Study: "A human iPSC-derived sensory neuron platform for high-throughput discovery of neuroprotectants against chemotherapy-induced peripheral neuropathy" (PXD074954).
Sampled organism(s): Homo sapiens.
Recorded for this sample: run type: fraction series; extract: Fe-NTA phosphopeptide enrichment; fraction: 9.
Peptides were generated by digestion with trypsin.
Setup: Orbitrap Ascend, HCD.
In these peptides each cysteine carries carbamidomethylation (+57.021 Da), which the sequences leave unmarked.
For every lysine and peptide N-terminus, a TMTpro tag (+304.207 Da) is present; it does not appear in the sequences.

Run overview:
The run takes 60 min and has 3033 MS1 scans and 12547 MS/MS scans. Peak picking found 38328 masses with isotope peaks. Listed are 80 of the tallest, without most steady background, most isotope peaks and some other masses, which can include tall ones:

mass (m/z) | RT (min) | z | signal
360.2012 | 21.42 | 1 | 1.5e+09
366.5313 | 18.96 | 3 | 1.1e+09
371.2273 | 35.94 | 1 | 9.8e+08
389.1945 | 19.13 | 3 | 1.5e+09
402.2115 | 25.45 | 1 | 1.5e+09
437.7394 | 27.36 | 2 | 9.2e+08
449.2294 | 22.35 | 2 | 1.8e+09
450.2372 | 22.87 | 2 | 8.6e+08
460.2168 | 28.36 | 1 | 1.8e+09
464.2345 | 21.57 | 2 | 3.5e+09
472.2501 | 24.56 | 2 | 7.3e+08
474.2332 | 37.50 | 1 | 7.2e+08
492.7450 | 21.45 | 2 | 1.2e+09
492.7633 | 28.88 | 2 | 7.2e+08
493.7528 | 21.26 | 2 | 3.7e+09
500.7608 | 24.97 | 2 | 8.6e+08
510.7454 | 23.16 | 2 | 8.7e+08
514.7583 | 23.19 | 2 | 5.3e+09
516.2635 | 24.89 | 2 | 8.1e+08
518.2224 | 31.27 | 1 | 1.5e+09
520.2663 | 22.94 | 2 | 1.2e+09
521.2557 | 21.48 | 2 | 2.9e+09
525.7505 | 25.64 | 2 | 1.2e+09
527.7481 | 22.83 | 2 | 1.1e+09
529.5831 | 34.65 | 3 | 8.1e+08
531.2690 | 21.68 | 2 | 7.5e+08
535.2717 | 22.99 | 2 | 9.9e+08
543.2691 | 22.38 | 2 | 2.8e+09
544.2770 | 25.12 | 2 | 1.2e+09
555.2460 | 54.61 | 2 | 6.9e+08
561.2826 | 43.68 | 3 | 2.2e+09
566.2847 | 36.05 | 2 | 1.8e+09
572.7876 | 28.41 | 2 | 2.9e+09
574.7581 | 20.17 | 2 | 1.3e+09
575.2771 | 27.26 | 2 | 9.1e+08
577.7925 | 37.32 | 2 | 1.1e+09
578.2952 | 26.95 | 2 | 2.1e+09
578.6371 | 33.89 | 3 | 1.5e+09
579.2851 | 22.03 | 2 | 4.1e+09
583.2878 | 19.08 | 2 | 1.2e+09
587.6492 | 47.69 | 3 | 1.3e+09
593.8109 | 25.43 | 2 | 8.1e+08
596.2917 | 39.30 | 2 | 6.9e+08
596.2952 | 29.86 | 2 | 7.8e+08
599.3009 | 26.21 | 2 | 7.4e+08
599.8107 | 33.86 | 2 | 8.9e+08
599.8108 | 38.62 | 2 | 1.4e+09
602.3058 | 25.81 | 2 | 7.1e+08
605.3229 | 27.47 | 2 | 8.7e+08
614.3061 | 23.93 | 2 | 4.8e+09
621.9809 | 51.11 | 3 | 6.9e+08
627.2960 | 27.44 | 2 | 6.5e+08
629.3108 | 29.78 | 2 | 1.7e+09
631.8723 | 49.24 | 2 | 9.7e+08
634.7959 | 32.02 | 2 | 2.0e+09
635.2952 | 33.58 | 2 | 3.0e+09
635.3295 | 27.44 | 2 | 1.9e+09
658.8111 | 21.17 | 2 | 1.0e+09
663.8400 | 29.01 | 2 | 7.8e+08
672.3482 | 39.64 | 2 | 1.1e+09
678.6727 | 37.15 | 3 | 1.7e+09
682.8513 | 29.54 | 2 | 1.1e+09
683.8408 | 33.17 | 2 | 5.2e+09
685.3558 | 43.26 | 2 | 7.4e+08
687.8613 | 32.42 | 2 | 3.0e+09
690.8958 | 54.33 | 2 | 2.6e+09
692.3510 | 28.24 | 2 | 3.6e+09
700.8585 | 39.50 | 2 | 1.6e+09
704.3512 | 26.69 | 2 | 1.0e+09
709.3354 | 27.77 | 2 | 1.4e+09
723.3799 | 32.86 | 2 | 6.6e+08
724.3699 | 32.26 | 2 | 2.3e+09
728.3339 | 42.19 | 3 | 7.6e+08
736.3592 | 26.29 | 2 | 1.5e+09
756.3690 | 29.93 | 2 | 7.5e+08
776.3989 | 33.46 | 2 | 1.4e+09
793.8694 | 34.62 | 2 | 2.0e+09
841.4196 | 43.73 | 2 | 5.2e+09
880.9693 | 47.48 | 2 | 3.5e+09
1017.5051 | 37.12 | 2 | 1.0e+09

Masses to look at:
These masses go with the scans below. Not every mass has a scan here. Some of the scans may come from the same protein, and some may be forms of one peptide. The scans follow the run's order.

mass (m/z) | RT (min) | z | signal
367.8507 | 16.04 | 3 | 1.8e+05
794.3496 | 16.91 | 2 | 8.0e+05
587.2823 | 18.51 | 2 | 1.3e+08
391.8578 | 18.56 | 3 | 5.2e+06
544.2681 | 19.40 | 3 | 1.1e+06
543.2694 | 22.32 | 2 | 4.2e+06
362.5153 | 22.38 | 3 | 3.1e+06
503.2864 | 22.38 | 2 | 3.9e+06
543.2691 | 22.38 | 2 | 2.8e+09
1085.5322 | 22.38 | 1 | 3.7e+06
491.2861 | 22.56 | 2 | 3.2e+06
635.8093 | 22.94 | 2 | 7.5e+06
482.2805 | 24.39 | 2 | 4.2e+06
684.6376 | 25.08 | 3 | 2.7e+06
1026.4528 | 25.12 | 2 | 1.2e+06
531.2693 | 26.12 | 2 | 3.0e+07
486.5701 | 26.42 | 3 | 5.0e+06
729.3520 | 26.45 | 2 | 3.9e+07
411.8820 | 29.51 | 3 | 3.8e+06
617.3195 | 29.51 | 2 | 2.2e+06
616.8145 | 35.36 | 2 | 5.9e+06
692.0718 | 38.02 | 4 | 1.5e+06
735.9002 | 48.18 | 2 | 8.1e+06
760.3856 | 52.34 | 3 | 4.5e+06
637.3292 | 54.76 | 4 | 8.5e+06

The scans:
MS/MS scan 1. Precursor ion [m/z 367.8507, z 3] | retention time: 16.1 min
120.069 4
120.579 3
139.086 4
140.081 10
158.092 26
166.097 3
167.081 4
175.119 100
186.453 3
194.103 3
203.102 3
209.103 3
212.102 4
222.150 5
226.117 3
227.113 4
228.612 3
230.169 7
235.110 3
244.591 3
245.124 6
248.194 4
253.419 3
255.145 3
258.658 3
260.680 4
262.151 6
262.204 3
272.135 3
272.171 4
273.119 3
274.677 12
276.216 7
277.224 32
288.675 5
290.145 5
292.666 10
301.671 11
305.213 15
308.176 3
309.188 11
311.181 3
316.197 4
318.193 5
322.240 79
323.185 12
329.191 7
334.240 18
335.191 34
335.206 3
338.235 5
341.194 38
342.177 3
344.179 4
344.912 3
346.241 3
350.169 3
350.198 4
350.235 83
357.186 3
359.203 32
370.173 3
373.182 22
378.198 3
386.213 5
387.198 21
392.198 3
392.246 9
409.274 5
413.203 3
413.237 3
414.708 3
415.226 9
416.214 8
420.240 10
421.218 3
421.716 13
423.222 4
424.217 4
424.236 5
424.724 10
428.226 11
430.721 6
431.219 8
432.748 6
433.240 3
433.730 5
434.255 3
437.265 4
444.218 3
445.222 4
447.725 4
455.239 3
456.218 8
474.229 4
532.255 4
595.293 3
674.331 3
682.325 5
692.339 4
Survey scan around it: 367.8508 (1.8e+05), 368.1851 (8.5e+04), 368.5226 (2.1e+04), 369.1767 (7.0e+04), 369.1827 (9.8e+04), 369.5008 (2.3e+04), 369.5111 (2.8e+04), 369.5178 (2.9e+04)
Possible peptides: no peptide assigned

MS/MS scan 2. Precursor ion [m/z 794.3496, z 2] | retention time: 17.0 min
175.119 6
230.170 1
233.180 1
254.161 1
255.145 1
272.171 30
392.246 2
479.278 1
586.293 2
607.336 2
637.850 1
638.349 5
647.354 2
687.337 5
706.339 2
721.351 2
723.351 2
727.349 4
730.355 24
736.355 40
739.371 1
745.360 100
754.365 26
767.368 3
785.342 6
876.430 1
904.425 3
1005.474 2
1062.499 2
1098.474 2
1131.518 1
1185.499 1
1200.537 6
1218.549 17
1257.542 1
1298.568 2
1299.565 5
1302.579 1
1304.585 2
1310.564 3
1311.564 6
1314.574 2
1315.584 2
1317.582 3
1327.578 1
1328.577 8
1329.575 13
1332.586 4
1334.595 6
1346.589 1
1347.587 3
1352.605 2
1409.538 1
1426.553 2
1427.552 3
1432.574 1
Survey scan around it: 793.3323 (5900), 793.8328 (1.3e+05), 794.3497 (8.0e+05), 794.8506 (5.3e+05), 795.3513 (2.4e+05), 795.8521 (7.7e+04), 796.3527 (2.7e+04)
Possible peptides: {"SSQCHTGSS[Phospho]PR": "90%", "SSQCHTGS[Phospho]SPR": "10%"}
Protein: NF-kappa-B-repressing factor (NKRF, O15226)
Peak labels, taking the likeliest candidate:
- 175.119: y1+
- 272.171: y2+
- 392.246: b1+
- 479.278: b2+
- 607.336: b3+
- 767.368: b4+
- 904.425: b5+
- 1005.474: b6+
- 1062.499: b7+
- 254.161: y2-H2O+
- 255.145: y2-NH3+
- 586.293: y6-H3PO4+
- 723.351: y7-H3PO4+
- 1098.474: y10-H3PO4+
- 1131.518: b8-H2O+
- 1218.549: b9-H3PO4+
- 739.371: a4+
- 876.430: a5+
- 745.360: precursor-H3PO4++
- 785.342: precursor-H2O++

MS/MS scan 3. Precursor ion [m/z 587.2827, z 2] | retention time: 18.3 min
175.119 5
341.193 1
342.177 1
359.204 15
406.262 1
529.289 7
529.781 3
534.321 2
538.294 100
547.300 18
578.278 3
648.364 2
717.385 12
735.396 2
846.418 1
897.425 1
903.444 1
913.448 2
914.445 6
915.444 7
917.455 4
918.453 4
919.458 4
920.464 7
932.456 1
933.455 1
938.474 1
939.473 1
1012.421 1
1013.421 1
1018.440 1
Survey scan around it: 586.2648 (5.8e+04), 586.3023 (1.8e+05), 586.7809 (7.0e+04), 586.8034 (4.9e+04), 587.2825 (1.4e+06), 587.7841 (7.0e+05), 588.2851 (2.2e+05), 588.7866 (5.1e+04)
Possible peptides: {"TQNS[Phospho]PSR": "98%"}
Protein: E3 ubiquitin-protein ligase SH3RF3 (SH3RF3, Q8TEJ3)
Peak labels:
- 175.119: y1+
- 359.204: y3+
- 406.262: b1+
- 534.321: b2+
- 648.364: b3+
- 341.193: y3-H2O+
- 342.177: y3-NH3+
- 717.385: b4-H3PO4+
- 538.294: precursor-H3PO4++
- 578.278: precursor-H2O++

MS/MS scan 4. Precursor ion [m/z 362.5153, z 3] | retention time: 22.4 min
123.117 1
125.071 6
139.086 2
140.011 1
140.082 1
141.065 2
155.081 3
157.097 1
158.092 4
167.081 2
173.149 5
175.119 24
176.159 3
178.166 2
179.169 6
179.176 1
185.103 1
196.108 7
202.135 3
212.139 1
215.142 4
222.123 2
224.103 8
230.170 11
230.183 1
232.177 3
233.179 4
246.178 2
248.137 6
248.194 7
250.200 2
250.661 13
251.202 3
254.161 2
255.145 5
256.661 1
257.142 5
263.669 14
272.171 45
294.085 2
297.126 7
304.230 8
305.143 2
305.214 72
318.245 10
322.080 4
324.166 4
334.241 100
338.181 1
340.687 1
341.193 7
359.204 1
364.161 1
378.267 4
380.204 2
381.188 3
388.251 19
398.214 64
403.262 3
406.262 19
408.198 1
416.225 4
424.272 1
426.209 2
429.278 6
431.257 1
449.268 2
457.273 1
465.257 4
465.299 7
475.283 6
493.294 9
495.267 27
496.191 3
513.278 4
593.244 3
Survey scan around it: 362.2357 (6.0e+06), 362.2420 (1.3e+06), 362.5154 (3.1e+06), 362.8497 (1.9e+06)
Possible peptides: {"TSPGS[Phospho]PR": "99%"}
Protein: Coiled-coil domain-containing protein 86 (CCDC86, Q9H6F5) (or a close relative)
Peak labels:
- 175.119: y1+
- 272.171: y2+
- 496.191: y4+
- 593.244: y5+
- 297.126: y5++
- 406.262: b1+
- 493.294: b2+
- 158.092: y1-NH3+
- 254.161: y2-H2O+
- 255.145: y2-NH3+
- 341.193: y3-H3PO4+
- 398.214: y4-H3PO4+
- 495.267: y5-H3PO4+
- 248.137: y5-H3PO4++
- 475.283: b2-H2O+
- 378.267: a1+
- 465.299: a2+
- 322.080: internal-PGS[Phospho]
- 305.214: intact tag

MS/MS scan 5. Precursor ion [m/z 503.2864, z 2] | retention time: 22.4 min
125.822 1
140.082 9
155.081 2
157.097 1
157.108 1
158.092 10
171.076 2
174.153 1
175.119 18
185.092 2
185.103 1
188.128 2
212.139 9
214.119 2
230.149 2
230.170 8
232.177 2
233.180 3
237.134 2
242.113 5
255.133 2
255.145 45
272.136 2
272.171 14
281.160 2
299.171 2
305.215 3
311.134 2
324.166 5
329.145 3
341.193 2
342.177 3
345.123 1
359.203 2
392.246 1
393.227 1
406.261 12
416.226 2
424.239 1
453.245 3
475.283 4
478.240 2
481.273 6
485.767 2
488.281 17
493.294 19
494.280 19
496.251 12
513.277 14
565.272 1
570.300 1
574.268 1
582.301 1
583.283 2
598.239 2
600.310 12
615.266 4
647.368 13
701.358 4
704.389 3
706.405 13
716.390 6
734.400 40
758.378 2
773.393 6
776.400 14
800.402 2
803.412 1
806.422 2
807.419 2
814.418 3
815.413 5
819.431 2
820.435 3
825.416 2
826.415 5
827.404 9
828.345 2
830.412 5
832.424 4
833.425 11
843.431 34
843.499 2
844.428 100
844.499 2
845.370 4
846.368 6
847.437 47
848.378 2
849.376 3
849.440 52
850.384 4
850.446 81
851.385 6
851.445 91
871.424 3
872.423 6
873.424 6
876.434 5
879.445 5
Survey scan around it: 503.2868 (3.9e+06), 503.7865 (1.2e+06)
Relative to scan 4, the neutral mass is about 79.97 Da lighter. The peaks in common include scan 4's b1+, b2+, y1+ and y2+. Shifted by that mass: that scan's y4+ to 416.226, y5+ to 513.277.
Possible peptides: {"TSPGSPR": "99%"}
Protein: Coiled-coil domain-containing protein 86 (CCDC86, Q9H6F5) (or a close relative)
Peak labels:
- 175.119: y1+
- 272.171: y2+
- 359.203: y3+
- 416.226: y4+
- 513.277: y5+
- 600.310: y6+
- 406.261: b1+
- 493.294: b2+
- 647.368: b4+
- 734.400: b5+
- 157.108: y1-H2O+
- 158.092: y1-NH3+
- 255.145: y2-NH3+
- 341.193: y3-H2O+
- 342.177: y3-NH3+
- 496.251: y5-NH3+
- 582.301: y6-H2O+
- 583.283: y6-NH3+
- 475.283: b2-H2O+
- 716.390: b5-H2O+
- 706.405: a5+
- 494.280: precursor-H2O++
- 242.113: internal-SPG
- 329.145: internal-SPGS
- 305.215: intact tag

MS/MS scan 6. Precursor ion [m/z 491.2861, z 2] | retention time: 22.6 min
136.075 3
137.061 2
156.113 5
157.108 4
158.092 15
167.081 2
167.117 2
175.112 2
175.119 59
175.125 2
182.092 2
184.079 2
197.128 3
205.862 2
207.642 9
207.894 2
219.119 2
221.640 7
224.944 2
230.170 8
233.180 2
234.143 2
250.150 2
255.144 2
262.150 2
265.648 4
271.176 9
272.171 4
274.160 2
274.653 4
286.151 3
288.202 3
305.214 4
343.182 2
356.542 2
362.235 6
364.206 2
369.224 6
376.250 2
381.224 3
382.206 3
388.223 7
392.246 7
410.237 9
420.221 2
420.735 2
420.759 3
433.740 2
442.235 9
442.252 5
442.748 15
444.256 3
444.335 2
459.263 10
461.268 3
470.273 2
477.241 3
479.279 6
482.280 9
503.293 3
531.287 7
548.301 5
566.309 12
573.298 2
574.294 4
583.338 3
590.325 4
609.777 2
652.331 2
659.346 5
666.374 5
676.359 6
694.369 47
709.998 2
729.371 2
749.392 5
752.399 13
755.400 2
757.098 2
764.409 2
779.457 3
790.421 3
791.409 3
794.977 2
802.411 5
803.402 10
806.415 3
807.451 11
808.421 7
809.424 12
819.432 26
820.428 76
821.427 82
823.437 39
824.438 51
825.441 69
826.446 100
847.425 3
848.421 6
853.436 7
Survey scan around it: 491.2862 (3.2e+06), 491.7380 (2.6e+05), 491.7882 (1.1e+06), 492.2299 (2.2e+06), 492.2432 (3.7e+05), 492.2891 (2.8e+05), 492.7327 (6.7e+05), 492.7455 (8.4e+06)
Possible peptides: {"SSSGALR": "85%"}
Protein: DNA (cytosine-5)-methyltransferase 1 (DNMT1, P26358)
Peak labels:
- 175.119: y1+
- 288.202: y2+
- 503.293: y5+
- 590.325: y6+
- 392.246: b1+
- 479.279: b2+
- 566.309: b3+
- 694.369: b5+
- 807.451: b6+
- 157.108: y1-H2O+
- 158.092: y1-NH3+
- 271.176: y2-NH3+
- 573.298: y6-NH3+
- 461.268: b2-H2O+
- 548.301: b3-H2O+
- 676.359: b5-H2O+
- 666.374: a5+
- 779.457: a6+
- 482.280: precursor-H2O++
- 305.214: intact tag

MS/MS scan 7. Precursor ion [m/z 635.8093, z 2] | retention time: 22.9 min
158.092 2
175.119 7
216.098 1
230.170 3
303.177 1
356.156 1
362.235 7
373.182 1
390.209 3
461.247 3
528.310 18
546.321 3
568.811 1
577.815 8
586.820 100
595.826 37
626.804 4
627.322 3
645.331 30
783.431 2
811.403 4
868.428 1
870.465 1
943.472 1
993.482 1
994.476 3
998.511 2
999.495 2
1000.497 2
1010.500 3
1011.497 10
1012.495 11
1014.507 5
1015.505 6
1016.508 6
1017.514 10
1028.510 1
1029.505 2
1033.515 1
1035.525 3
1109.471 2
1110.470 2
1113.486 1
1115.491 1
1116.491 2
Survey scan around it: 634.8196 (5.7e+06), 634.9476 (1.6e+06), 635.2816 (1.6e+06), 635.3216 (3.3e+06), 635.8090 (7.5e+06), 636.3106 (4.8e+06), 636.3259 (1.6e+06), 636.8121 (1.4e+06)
Possible peptides: {"GPS[Phospho]PSASQR": "98%"}
Protein: Structure-specific endonuclease subunit SLX4 (SLX4, Q8IY92)
Peak labels:
- 175.119: y1+
- 303.177: y2+
- 390.209: y3+
- 461.247: y4+
- 645.331: y6+
- 362.235: b1+
- 158.092: y1-NH3+
- 373.182: y3-NH3+
- 627.322: y6-H2O+
- 811.403: y8-H3PO4+
- 528.310: b3-H3PO4+
- 783.431: b6-H3PO4+
- 870.465: b7-H3PO4+
- 586.820: precursor-H3PO4++
- 626.804: precursor-H2O++
- 216.098: internal-SQ

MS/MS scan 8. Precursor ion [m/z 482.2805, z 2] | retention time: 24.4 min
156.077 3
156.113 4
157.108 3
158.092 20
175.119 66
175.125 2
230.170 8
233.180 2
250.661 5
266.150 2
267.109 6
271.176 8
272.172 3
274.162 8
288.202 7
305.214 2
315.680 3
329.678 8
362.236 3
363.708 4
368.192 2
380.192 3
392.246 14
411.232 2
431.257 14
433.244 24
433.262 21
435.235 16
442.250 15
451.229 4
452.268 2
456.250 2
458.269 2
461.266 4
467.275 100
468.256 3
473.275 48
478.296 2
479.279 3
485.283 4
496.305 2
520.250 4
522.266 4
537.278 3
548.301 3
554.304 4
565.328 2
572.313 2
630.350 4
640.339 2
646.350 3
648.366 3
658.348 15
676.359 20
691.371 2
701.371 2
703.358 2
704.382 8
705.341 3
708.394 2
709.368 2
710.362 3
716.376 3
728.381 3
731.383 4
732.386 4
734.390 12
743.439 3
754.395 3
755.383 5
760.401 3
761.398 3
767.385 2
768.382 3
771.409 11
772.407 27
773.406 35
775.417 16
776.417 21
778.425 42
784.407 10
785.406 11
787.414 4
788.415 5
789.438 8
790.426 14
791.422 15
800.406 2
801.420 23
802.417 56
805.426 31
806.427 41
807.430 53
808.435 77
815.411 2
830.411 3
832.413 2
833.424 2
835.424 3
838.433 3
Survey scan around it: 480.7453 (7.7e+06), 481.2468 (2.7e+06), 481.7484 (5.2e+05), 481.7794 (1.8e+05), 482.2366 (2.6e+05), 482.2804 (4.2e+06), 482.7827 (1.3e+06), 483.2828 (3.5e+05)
Compared with scan 6, the neutral mass is about 18.01 Da lighter. The peaks in common include scan 6's b1+, b2+, y1+ and y2+. Shifted by that mass: that scan's b3+ to 548.301, b5+ to 676.359, b6+ to 789.438, y5+ to 485.283, y6+ to 572.313.
Possible peptides: {"SSS[Dehydrated]GALR": "85%"}
Protein: DNA (cytosine-5)-methyltransferase 1 (DNMT1, P26358)
Peak labels:
- 175.119: y1+
- 288.202: y2+
- 485.283: y5+
- 572.313: y6+
- 392.246: b1+
- 479.279: b2+
- 548.301: b3+
- 676.359: b5+
- 789.438: b6+
- 157.108: y1-H2O+
- 158.092: y1-NH3+
- 271.176: y2-NH3+
- 467.275: y5-H2O+
- 468.256: y5-NH3+
- 554.304: y6-H2O+
- 461.266: b2-H2O+
- 658.348: b5-H2O+
- 648.366: a5+
- 473.275: precursor-H2O++
- 305.214: intact tag

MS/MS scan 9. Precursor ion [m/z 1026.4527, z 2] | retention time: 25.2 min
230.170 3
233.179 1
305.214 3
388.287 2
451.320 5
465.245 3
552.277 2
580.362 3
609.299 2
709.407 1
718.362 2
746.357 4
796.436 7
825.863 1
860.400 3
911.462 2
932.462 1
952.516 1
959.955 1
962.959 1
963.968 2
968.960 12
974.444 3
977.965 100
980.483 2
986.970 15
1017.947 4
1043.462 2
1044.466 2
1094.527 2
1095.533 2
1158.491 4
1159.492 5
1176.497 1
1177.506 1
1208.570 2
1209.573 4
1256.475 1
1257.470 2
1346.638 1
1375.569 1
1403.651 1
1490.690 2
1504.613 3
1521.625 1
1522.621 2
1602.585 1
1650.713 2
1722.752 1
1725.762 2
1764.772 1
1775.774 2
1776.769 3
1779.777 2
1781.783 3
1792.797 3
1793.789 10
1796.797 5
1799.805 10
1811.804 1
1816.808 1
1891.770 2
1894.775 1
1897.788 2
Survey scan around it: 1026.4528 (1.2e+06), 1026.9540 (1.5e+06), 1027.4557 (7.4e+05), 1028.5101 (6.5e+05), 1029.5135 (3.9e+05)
Possible peptides: {"CSGHNNS[Phospho]DSEEK": "99%"}
Protein: Corepressor interacting with RBPJ 1 (CIR1, Q86X95)
Peak labels:
- 451.320: y1+
- 580.362: y2+
- 709.407: y3+
- 796.436: y4+
- 911.462: y5+
- 465.245: b1+
- 552.277: b2+
- 609.299: b3+
- 746.357: b4+
- 860.400: b5+
- 974.444: b6+
- 1256.475: b8+
- 980.483: y6-H3PO4+
- 1094.527: y7-H3PO4+
- 1208.570: y8-H3PO4+
- 1043.462: b7-H3PO4+
- 1158.491: b8-H3PO4+
- 718.362: a4+
- 1017.947: precursor-NH3++
- 305.214: intact tag
- 1044.466: b7-H3PO4+ iso1
- 1095.533: y7-H3PO4+ iso1
- 1159.492: b8-H3PO4+ iso1
- 1257.470: b8+ iso1

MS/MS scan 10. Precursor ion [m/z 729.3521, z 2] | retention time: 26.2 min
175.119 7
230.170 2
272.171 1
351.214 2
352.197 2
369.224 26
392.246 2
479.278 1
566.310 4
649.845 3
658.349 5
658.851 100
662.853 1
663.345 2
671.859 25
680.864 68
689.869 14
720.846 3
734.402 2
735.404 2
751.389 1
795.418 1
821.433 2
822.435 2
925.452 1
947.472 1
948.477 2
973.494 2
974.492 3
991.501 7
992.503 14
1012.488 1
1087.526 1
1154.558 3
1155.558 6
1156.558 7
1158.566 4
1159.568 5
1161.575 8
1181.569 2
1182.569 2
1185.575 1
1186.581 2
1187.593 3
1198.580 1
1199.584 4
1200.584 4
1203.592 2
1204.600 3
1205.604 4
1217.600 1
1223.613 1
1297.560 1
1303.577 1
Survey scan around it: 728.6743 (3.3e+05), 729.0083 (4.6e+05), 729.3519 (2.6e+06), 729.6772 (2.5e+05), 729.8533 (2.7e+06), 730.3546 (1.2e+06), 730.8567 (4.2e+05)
Possible peptides: {"SSSPASTS[Phospho]PPR": "85%", "SSSPAST[Phospho]SPPR": "5%"}
Protein: T-complex protein 11-like protein 2 (TCP11L2, Q8N4U5)
Peak labels, taking the likeliest candidate:
- 175.119: y1+
- 272.171: y2+
- 369.224: y3+
- 392.246: b1+
- 479.278: b2+
- 566.310: b3+
- 734.402: b5+
- 821.433: b6+
- 351.214: y3-H2O+
- 352.197: y3-NH3+
- 991.501: b8-H3PO4+

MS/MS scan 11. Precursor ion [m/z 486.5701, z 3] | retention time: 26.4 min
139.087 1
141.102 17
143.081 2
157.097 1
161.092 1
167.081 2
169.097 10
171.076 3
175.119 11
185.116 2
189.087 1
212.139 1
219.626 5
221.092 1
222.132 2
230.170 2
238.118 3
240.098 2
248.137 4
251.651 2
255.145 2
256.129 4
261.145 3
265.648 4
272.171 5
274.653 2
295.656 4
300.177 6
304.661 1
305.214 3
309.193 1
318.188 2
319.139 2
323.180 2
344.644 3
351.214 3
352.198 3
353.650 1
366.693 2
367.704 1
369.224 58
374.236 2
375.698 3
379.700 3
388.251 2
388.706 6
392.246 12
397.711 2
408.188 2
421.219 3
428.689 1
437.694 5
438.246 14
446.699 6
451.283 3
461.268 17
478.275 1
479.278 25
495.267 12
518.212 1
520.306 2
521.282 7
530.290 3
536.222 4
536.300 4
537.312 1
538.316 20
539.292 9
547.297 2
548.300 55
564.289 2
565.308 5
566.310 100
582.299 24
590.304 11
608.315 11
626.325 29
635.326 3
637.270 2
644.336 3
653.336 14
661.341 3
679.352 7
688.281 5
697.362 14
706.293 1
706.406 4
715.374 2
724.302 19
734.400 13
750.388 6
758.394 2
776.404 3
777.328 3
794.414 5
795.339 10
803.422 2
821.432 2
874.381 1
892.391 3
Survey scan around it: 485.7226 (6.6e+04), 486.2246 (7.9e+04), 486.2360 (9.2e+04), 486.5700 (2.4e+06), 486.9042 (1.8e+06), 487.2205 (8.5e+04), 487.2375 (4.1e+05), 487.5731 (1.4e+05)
The same neutral mass as scan 10, at another charge and at about the same time. The peaks in common include scan 10's b1+, b2+, b3+, b5+, b6+, y1+, y2+ and y3+.
Possible peptides: {"SSSPASTS[Phospho]PPR": "99%"}
Protein: T-complex protein 11-like protein 2 (TCP11L2, Q8N4U5)
Peak labels:
- 175.119: y1+
- 272.171: y2+
- 369.224: y3+
- 185.116: y3++
- 536.222: y4+
- 637.270: y5+
- 319.139: y5++
- 724.302: y6+
- 795.339: y7+
- 892.391: y8+
- 446.699: y8++
- 392.246: b1+
- 479.278: b2+
- 566.310: b3+
- 734.400: b5+
- 821.432: b6+
- 255.145: y2-NH3+
- 351.214: y3-H2O+
- 352.198: y3-NH3+
- 438.246: y4-H3PO4+
- 518.212: y4-H2O+
- 219.626: y4-H3PO4++
- 539.292: y5-H3PO4+
- 626.325: y6-H3PO4+
- 706.293: y6-H2O+
- 353.650: y6-H2O++
- 697.362: y7-H3PO4+
- 777.328: y7-H2O+
- 794.414: y8-H3PO4+
- 874.381: y8-H2O+
- 397.711: y8-H3PO4++
- 437.694: y8-H2O++
- 461.268: b2-H2O+
- 548.300: b3-H2O+
- 803.422: b6-H2O+
- 451.283: a2+
- 538.316: a3+
- 706.406: a5+
- 141.102: internal-PA-CO
- 161.092: internal-ST-CO
- 169.097: internal-PA
- 171.076: internal-ST-H2O
- 189.087: internal-ST
- 238.118: internal-SPA-H2O
- 256.129: internal-SPA
- 305.214: intact tag

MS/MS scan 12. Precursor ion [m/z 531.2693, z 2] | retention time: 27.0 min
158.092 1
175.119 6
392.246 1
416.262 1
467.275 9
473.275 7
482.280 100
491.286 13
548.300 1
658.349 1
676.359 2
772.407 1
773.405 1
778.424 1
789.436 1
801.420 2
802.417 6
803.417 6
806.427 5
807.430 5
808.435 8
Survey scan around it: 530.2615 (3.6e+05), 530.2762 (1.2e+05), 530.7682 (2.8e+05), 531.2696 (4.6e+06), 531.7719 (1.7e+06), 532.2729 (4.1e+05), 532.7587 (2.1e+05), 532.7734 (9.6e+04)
Possible peptides: {"SSS[Phospho]GALR": "45%", "SS[Phospho]SGALR": "40%"}
Protein: DNA (cytosine-5)-methyltransferase 1 (DNMT1, P26358)
Peak labels, taking the likeliest candidate:
- 175.119: y1+
- 416.262: y4+
- 392.246: b1+
- 158.092: y1-NH3+
- 548.300: b3-H3PO4+
- 676.359: b5-H3PO4+
- 789.436: b6-H3PO4+
- 482.280: precursor-H3PO4++

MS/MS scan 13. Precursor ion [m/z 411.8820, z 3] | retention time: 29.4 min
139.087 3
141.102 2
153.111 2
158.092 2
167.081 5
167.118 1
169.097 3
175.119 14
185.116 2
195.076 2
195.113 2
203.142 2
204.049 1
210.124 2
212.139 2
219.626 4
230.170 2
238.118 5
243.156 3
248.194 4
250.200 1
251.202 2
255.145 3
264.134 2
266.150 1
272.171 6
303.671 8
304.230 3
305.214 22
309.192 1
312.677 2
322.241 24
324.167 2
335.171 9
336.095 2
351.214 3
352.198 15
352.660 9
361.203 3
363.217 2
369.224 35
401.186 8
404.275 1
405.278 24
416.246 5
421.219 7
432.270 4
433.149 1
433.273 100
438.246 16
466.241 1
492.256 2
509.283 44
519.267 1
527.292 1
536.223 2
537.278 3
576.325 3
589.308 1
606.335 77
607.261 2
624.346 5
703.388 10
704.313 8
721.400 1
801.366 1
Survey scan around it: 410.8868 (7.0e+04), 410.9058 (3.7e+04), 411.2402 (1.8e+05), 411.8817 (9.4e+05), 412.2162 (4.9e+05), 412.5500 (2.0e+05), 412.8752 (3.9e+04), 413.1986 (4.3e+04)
Possible peptides: {"QPPAS[Phospho]PPR": "99%"}
Protein: Proline-rich protein 14 (PRR14, Q9BWN1)
Peak labels:
- 175.119: y1+
- 272.171: y2+
- 369.224: y3+
- 185.116: y3++
- 536.223: y4+
- 607.261: y5+
- 704.313: y6+
- 352.660: y6++
- 801.366: y7+
- 401.186: y7++
- 433.273: b1+
- 158.092: y1-NH3+
- 255.145: y2-NH3+
- 351.214: y3-H2O+
- 352.198: y3-NH3+
- 438.246: y4-H3PO4+
- 219.626: y4-H3PO4++
- 509.283: y5-H3PO4+
- 606.335: y6-H3PO4+
- 303.671: y6-H3PO4++
- 703.388: y7-H3PO4+
- 405.278: a1+
- 141.102: internal-PA-CO
- 167.118: internal-PP-CO
- 169.097: internal-PA
- 195.113: internal-PP
- 266.150: internal-PPA
- 336.095: internal-PAS[Phospho]
- 433.149: internal-PPAS[Phospho]
- 305.214: intact tag

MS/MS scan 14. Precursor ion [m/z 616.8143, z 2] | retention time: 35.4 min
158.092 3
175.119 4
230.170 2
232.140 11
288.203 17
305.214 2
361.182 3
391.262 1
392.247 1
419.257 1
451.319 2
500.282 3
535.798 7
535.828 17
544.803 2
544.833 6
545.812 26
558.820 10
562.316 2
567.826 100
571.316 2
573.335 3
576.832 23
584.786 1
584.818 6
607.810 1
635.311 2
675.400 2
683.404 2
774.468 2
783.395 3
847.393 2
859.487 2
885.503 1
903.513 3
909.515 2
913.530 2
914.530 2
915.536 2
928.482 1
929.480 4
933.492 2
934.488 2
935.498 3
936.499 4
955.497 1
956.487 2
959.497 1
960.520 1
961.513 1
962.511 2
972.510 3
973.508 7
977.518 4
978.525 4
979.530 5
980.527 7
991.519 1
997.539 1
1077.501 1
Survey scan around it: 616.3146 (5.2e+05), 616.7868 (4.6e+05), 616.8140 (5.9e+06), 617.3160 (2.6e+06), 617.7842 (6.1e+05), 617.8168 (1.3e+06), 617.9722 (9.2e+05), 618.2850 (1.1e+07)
Possible peptides: {"STS[Phospho]LVEGR": "60%", "ST[Phospho]SLVEGR": "30%", "S[Phospho]TSLVEGR": "5%"}
Protein: mRNA decay activator protein ZFP36 (ZFP36, P26651)
Peak labels, taking the likeliest candidate:
- 175.119: y1+
- 232.140: y2+
- 361.182: y3+
- 573.335: y5+
- 392.247: b1+
- 158.092: y1-NH3+
- 562.316: b3-H3PO4+
- 675.400: b4-H3PO4+
- 774.468: b5-H3PO4+
- 903.513: b6-H3PO4+
- 567.826: precursor-H3PO4++
- 607.810: precursor-H2O++
- 305.214: intact tag

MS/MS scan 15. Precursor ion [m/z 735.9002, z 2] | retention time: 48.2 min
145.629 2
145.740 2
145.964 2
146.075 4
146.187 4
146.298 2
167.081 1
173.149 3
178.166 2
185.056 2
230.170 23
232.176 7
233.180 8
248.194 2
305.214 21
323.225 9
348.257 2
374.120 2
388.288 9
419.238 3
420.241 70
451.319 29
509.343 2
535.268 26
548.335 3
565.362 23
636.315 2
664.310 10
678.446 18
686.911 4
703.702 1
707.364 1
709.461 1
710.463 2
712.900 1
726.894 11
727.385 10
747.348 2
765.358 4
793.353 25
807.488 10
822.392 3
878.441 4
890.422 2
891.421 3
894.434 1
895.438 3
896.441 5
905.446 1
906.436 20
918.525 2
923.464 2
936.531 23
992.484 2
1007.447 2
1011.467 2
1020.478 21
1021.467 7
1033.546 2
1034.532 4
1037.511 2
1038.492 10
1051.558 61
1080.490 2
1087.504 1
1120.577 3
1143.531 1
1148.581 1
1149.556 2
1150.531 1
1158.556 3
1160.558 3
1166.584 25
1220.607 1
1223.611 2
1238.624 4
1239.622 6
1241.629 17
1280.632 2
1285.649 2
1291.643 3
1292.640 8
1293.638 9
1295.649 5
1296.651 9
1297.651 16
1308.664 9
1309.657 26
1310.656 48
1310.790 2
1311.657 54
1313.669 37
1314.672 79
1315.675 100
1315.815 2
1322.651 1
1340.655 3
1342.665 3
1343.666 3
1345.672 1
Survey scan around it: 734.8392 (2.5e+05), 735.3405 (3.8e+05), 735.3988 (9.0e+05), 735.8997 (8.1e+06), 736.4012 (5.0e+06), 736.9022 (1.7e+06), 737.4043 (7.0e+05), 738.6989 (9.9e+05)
Possible peptides: {"DDEEINK": "99%"}
Protein: Ankyrin repeat domain-containing protein 12 (ANKRD12, Q6UB98)
Peak labels:
- 451.319: y1+
- 565.362: y2+
- 678.446: y3+
- 807.488: y4+
- 936.531: y5+
- 1051.558: y6+
- 420.241: b1+
- 535.268: b2+
- 664.310: b3+
- 793.353: b4+
- 906.436: b5+
- 1020.478: b6+
- 548.335: y2-NH3+
- 918.525: y5-H2O+
- 1033.546: y6-H2O+
- 1034.532: y6-NH3+
- 636.315: a3+
- 765.358: a4+
- 878.441: a5+
- 992.484: a6+
- 726.894: precursor-H2O++
- 727.385: precursor-NH3++
- 374.120: internal-DEE
- 305.214: intact tag

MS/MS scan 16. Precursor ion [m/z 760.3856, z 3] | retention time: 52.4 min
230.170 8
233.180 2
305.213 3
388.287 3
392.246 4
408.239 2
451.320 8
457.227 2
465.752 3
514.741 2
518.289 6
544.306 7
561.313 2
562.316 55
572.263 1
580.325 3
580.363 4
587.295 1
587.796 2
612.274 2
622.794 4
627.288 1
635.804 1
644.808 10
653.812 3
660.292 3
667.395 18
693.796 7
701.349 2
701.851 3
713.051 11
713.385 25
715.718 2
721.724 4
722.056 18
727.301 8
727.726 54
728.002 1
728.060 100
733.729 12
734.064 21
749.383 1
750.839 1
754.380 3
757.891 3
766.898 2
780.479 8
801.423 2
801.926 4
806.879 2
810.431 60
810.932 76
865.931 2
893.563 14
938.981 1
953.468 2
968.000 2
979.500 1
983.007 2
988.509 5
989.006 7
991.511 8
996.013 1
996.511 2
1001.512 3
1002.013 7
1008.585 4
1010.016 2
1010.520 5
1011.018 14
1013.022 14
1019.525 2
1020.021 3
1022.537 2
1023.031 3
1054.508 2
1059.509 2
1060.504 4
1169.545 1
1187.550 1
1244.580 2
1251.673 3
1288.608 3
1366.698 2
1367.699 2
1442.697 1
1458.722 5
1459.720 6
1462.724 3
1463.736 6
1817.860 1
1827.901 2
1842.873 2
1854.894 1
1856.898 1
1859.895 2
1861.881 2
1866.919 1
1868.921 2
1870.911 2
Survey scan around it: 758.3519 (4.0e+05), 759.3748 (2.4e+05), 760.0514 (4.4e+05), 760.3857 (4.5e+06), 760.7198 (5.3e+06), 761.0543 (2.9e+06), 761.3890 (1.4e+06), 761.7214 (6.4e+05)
Possible peptides: no reliable match

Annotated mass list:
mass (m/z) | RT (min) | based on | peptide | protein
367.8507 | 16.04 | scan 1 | unlabelled | -
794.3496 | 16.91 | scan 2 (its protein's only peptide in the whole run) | SSQCHTGSS[Phospho]PR (site uncertain) | NKRF (rests on one peptide)
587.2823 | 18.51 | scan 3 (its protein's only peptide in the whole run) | TQNS[Phospho]PSR | SH3RF3 (rests on one peptide)
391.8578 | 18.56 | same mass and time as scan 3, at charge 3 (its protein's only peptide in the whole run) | TQNS[Phospho]PSR | SH3RF3 (rests on one peptide)
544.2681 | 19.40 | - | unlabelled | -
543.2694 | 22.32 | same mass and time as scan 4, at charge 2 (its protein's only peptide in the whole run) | TSPGS[Phospho]PR | CCDC86 (or a close relative) (rests on one peptide)
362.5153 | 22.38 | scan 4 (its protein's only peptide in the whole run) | TSPGS[Phospho]PR | CCDC86 (or a close relative) (rests on one peptide)
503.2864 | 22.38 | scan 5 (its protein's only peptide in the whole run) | TSPGSPR | CCDC86 (or a close relative) (rests on one peptide)
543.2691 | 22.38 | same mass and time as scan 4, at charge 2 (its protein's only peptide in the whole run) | TSPGS[Phospho]PR | CCDC86 (or a close relative) (rests on one peptide)
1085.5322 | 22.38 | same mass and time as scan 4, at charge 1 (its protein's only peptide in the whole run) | TSPGS[Phospho]PR | CCDC86 (or a close relative) (rests on one peptide)
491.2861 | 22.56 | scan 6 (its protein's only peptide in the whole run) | SSSGALR | DNMT1 (rests on one peptide)
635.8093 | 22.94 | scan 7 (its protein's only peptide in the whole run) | GPS[Phospho]PSASQR | SLX4 (rests on one peptide)
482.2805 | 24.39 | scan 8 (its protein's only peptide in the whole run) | SSS[Dehydrated]GALR | DNMT1 (rests on one peptide)
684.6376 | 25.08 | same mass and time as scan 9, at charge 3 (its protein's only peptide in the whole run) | CSGHNNS[Phospho]DSEEK | CIR1 (rests on one peptide)
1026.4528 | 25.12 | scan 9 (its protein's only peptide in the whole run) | CSGHNNS[Phospho]DSEEK | CIR1 (rests on one peptide)
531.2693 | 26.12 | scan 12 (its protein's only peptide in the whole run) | SSS[Phospho]GALR (site uncertain) | DNMT1 (rests on one peptide)
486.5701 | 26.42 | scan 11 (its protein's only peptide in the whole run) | SSSPASTS[Phospho]PPR | TCP11L2 (rests on one peptide)
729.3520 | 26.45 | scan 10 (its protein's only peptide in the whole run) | SSSPASTS[Phospho]PPR (site uncertain) | TCP11L2 (rests on one peptide)
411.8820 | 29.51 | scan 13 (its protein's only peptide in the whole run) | QPPAS[Phospho]PPR | PRR14 (rests on one peptide)
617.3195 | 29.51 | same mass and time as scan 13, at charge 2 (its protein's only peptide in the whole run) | QPPAS[Phospho]PPR | PRR14 (rests on one peptide)
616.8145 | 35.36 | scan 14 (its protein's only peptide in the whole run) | STS[Phospho]LVEGR (site uncertain) | ZFP36 (rests on one peptide)
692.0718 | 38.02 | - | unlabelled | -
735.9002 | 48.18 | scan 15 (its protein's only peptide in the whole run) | DDEEINK | ANKRD12 (rests on one peptide)
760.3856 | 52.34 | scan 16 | unlabelled | -
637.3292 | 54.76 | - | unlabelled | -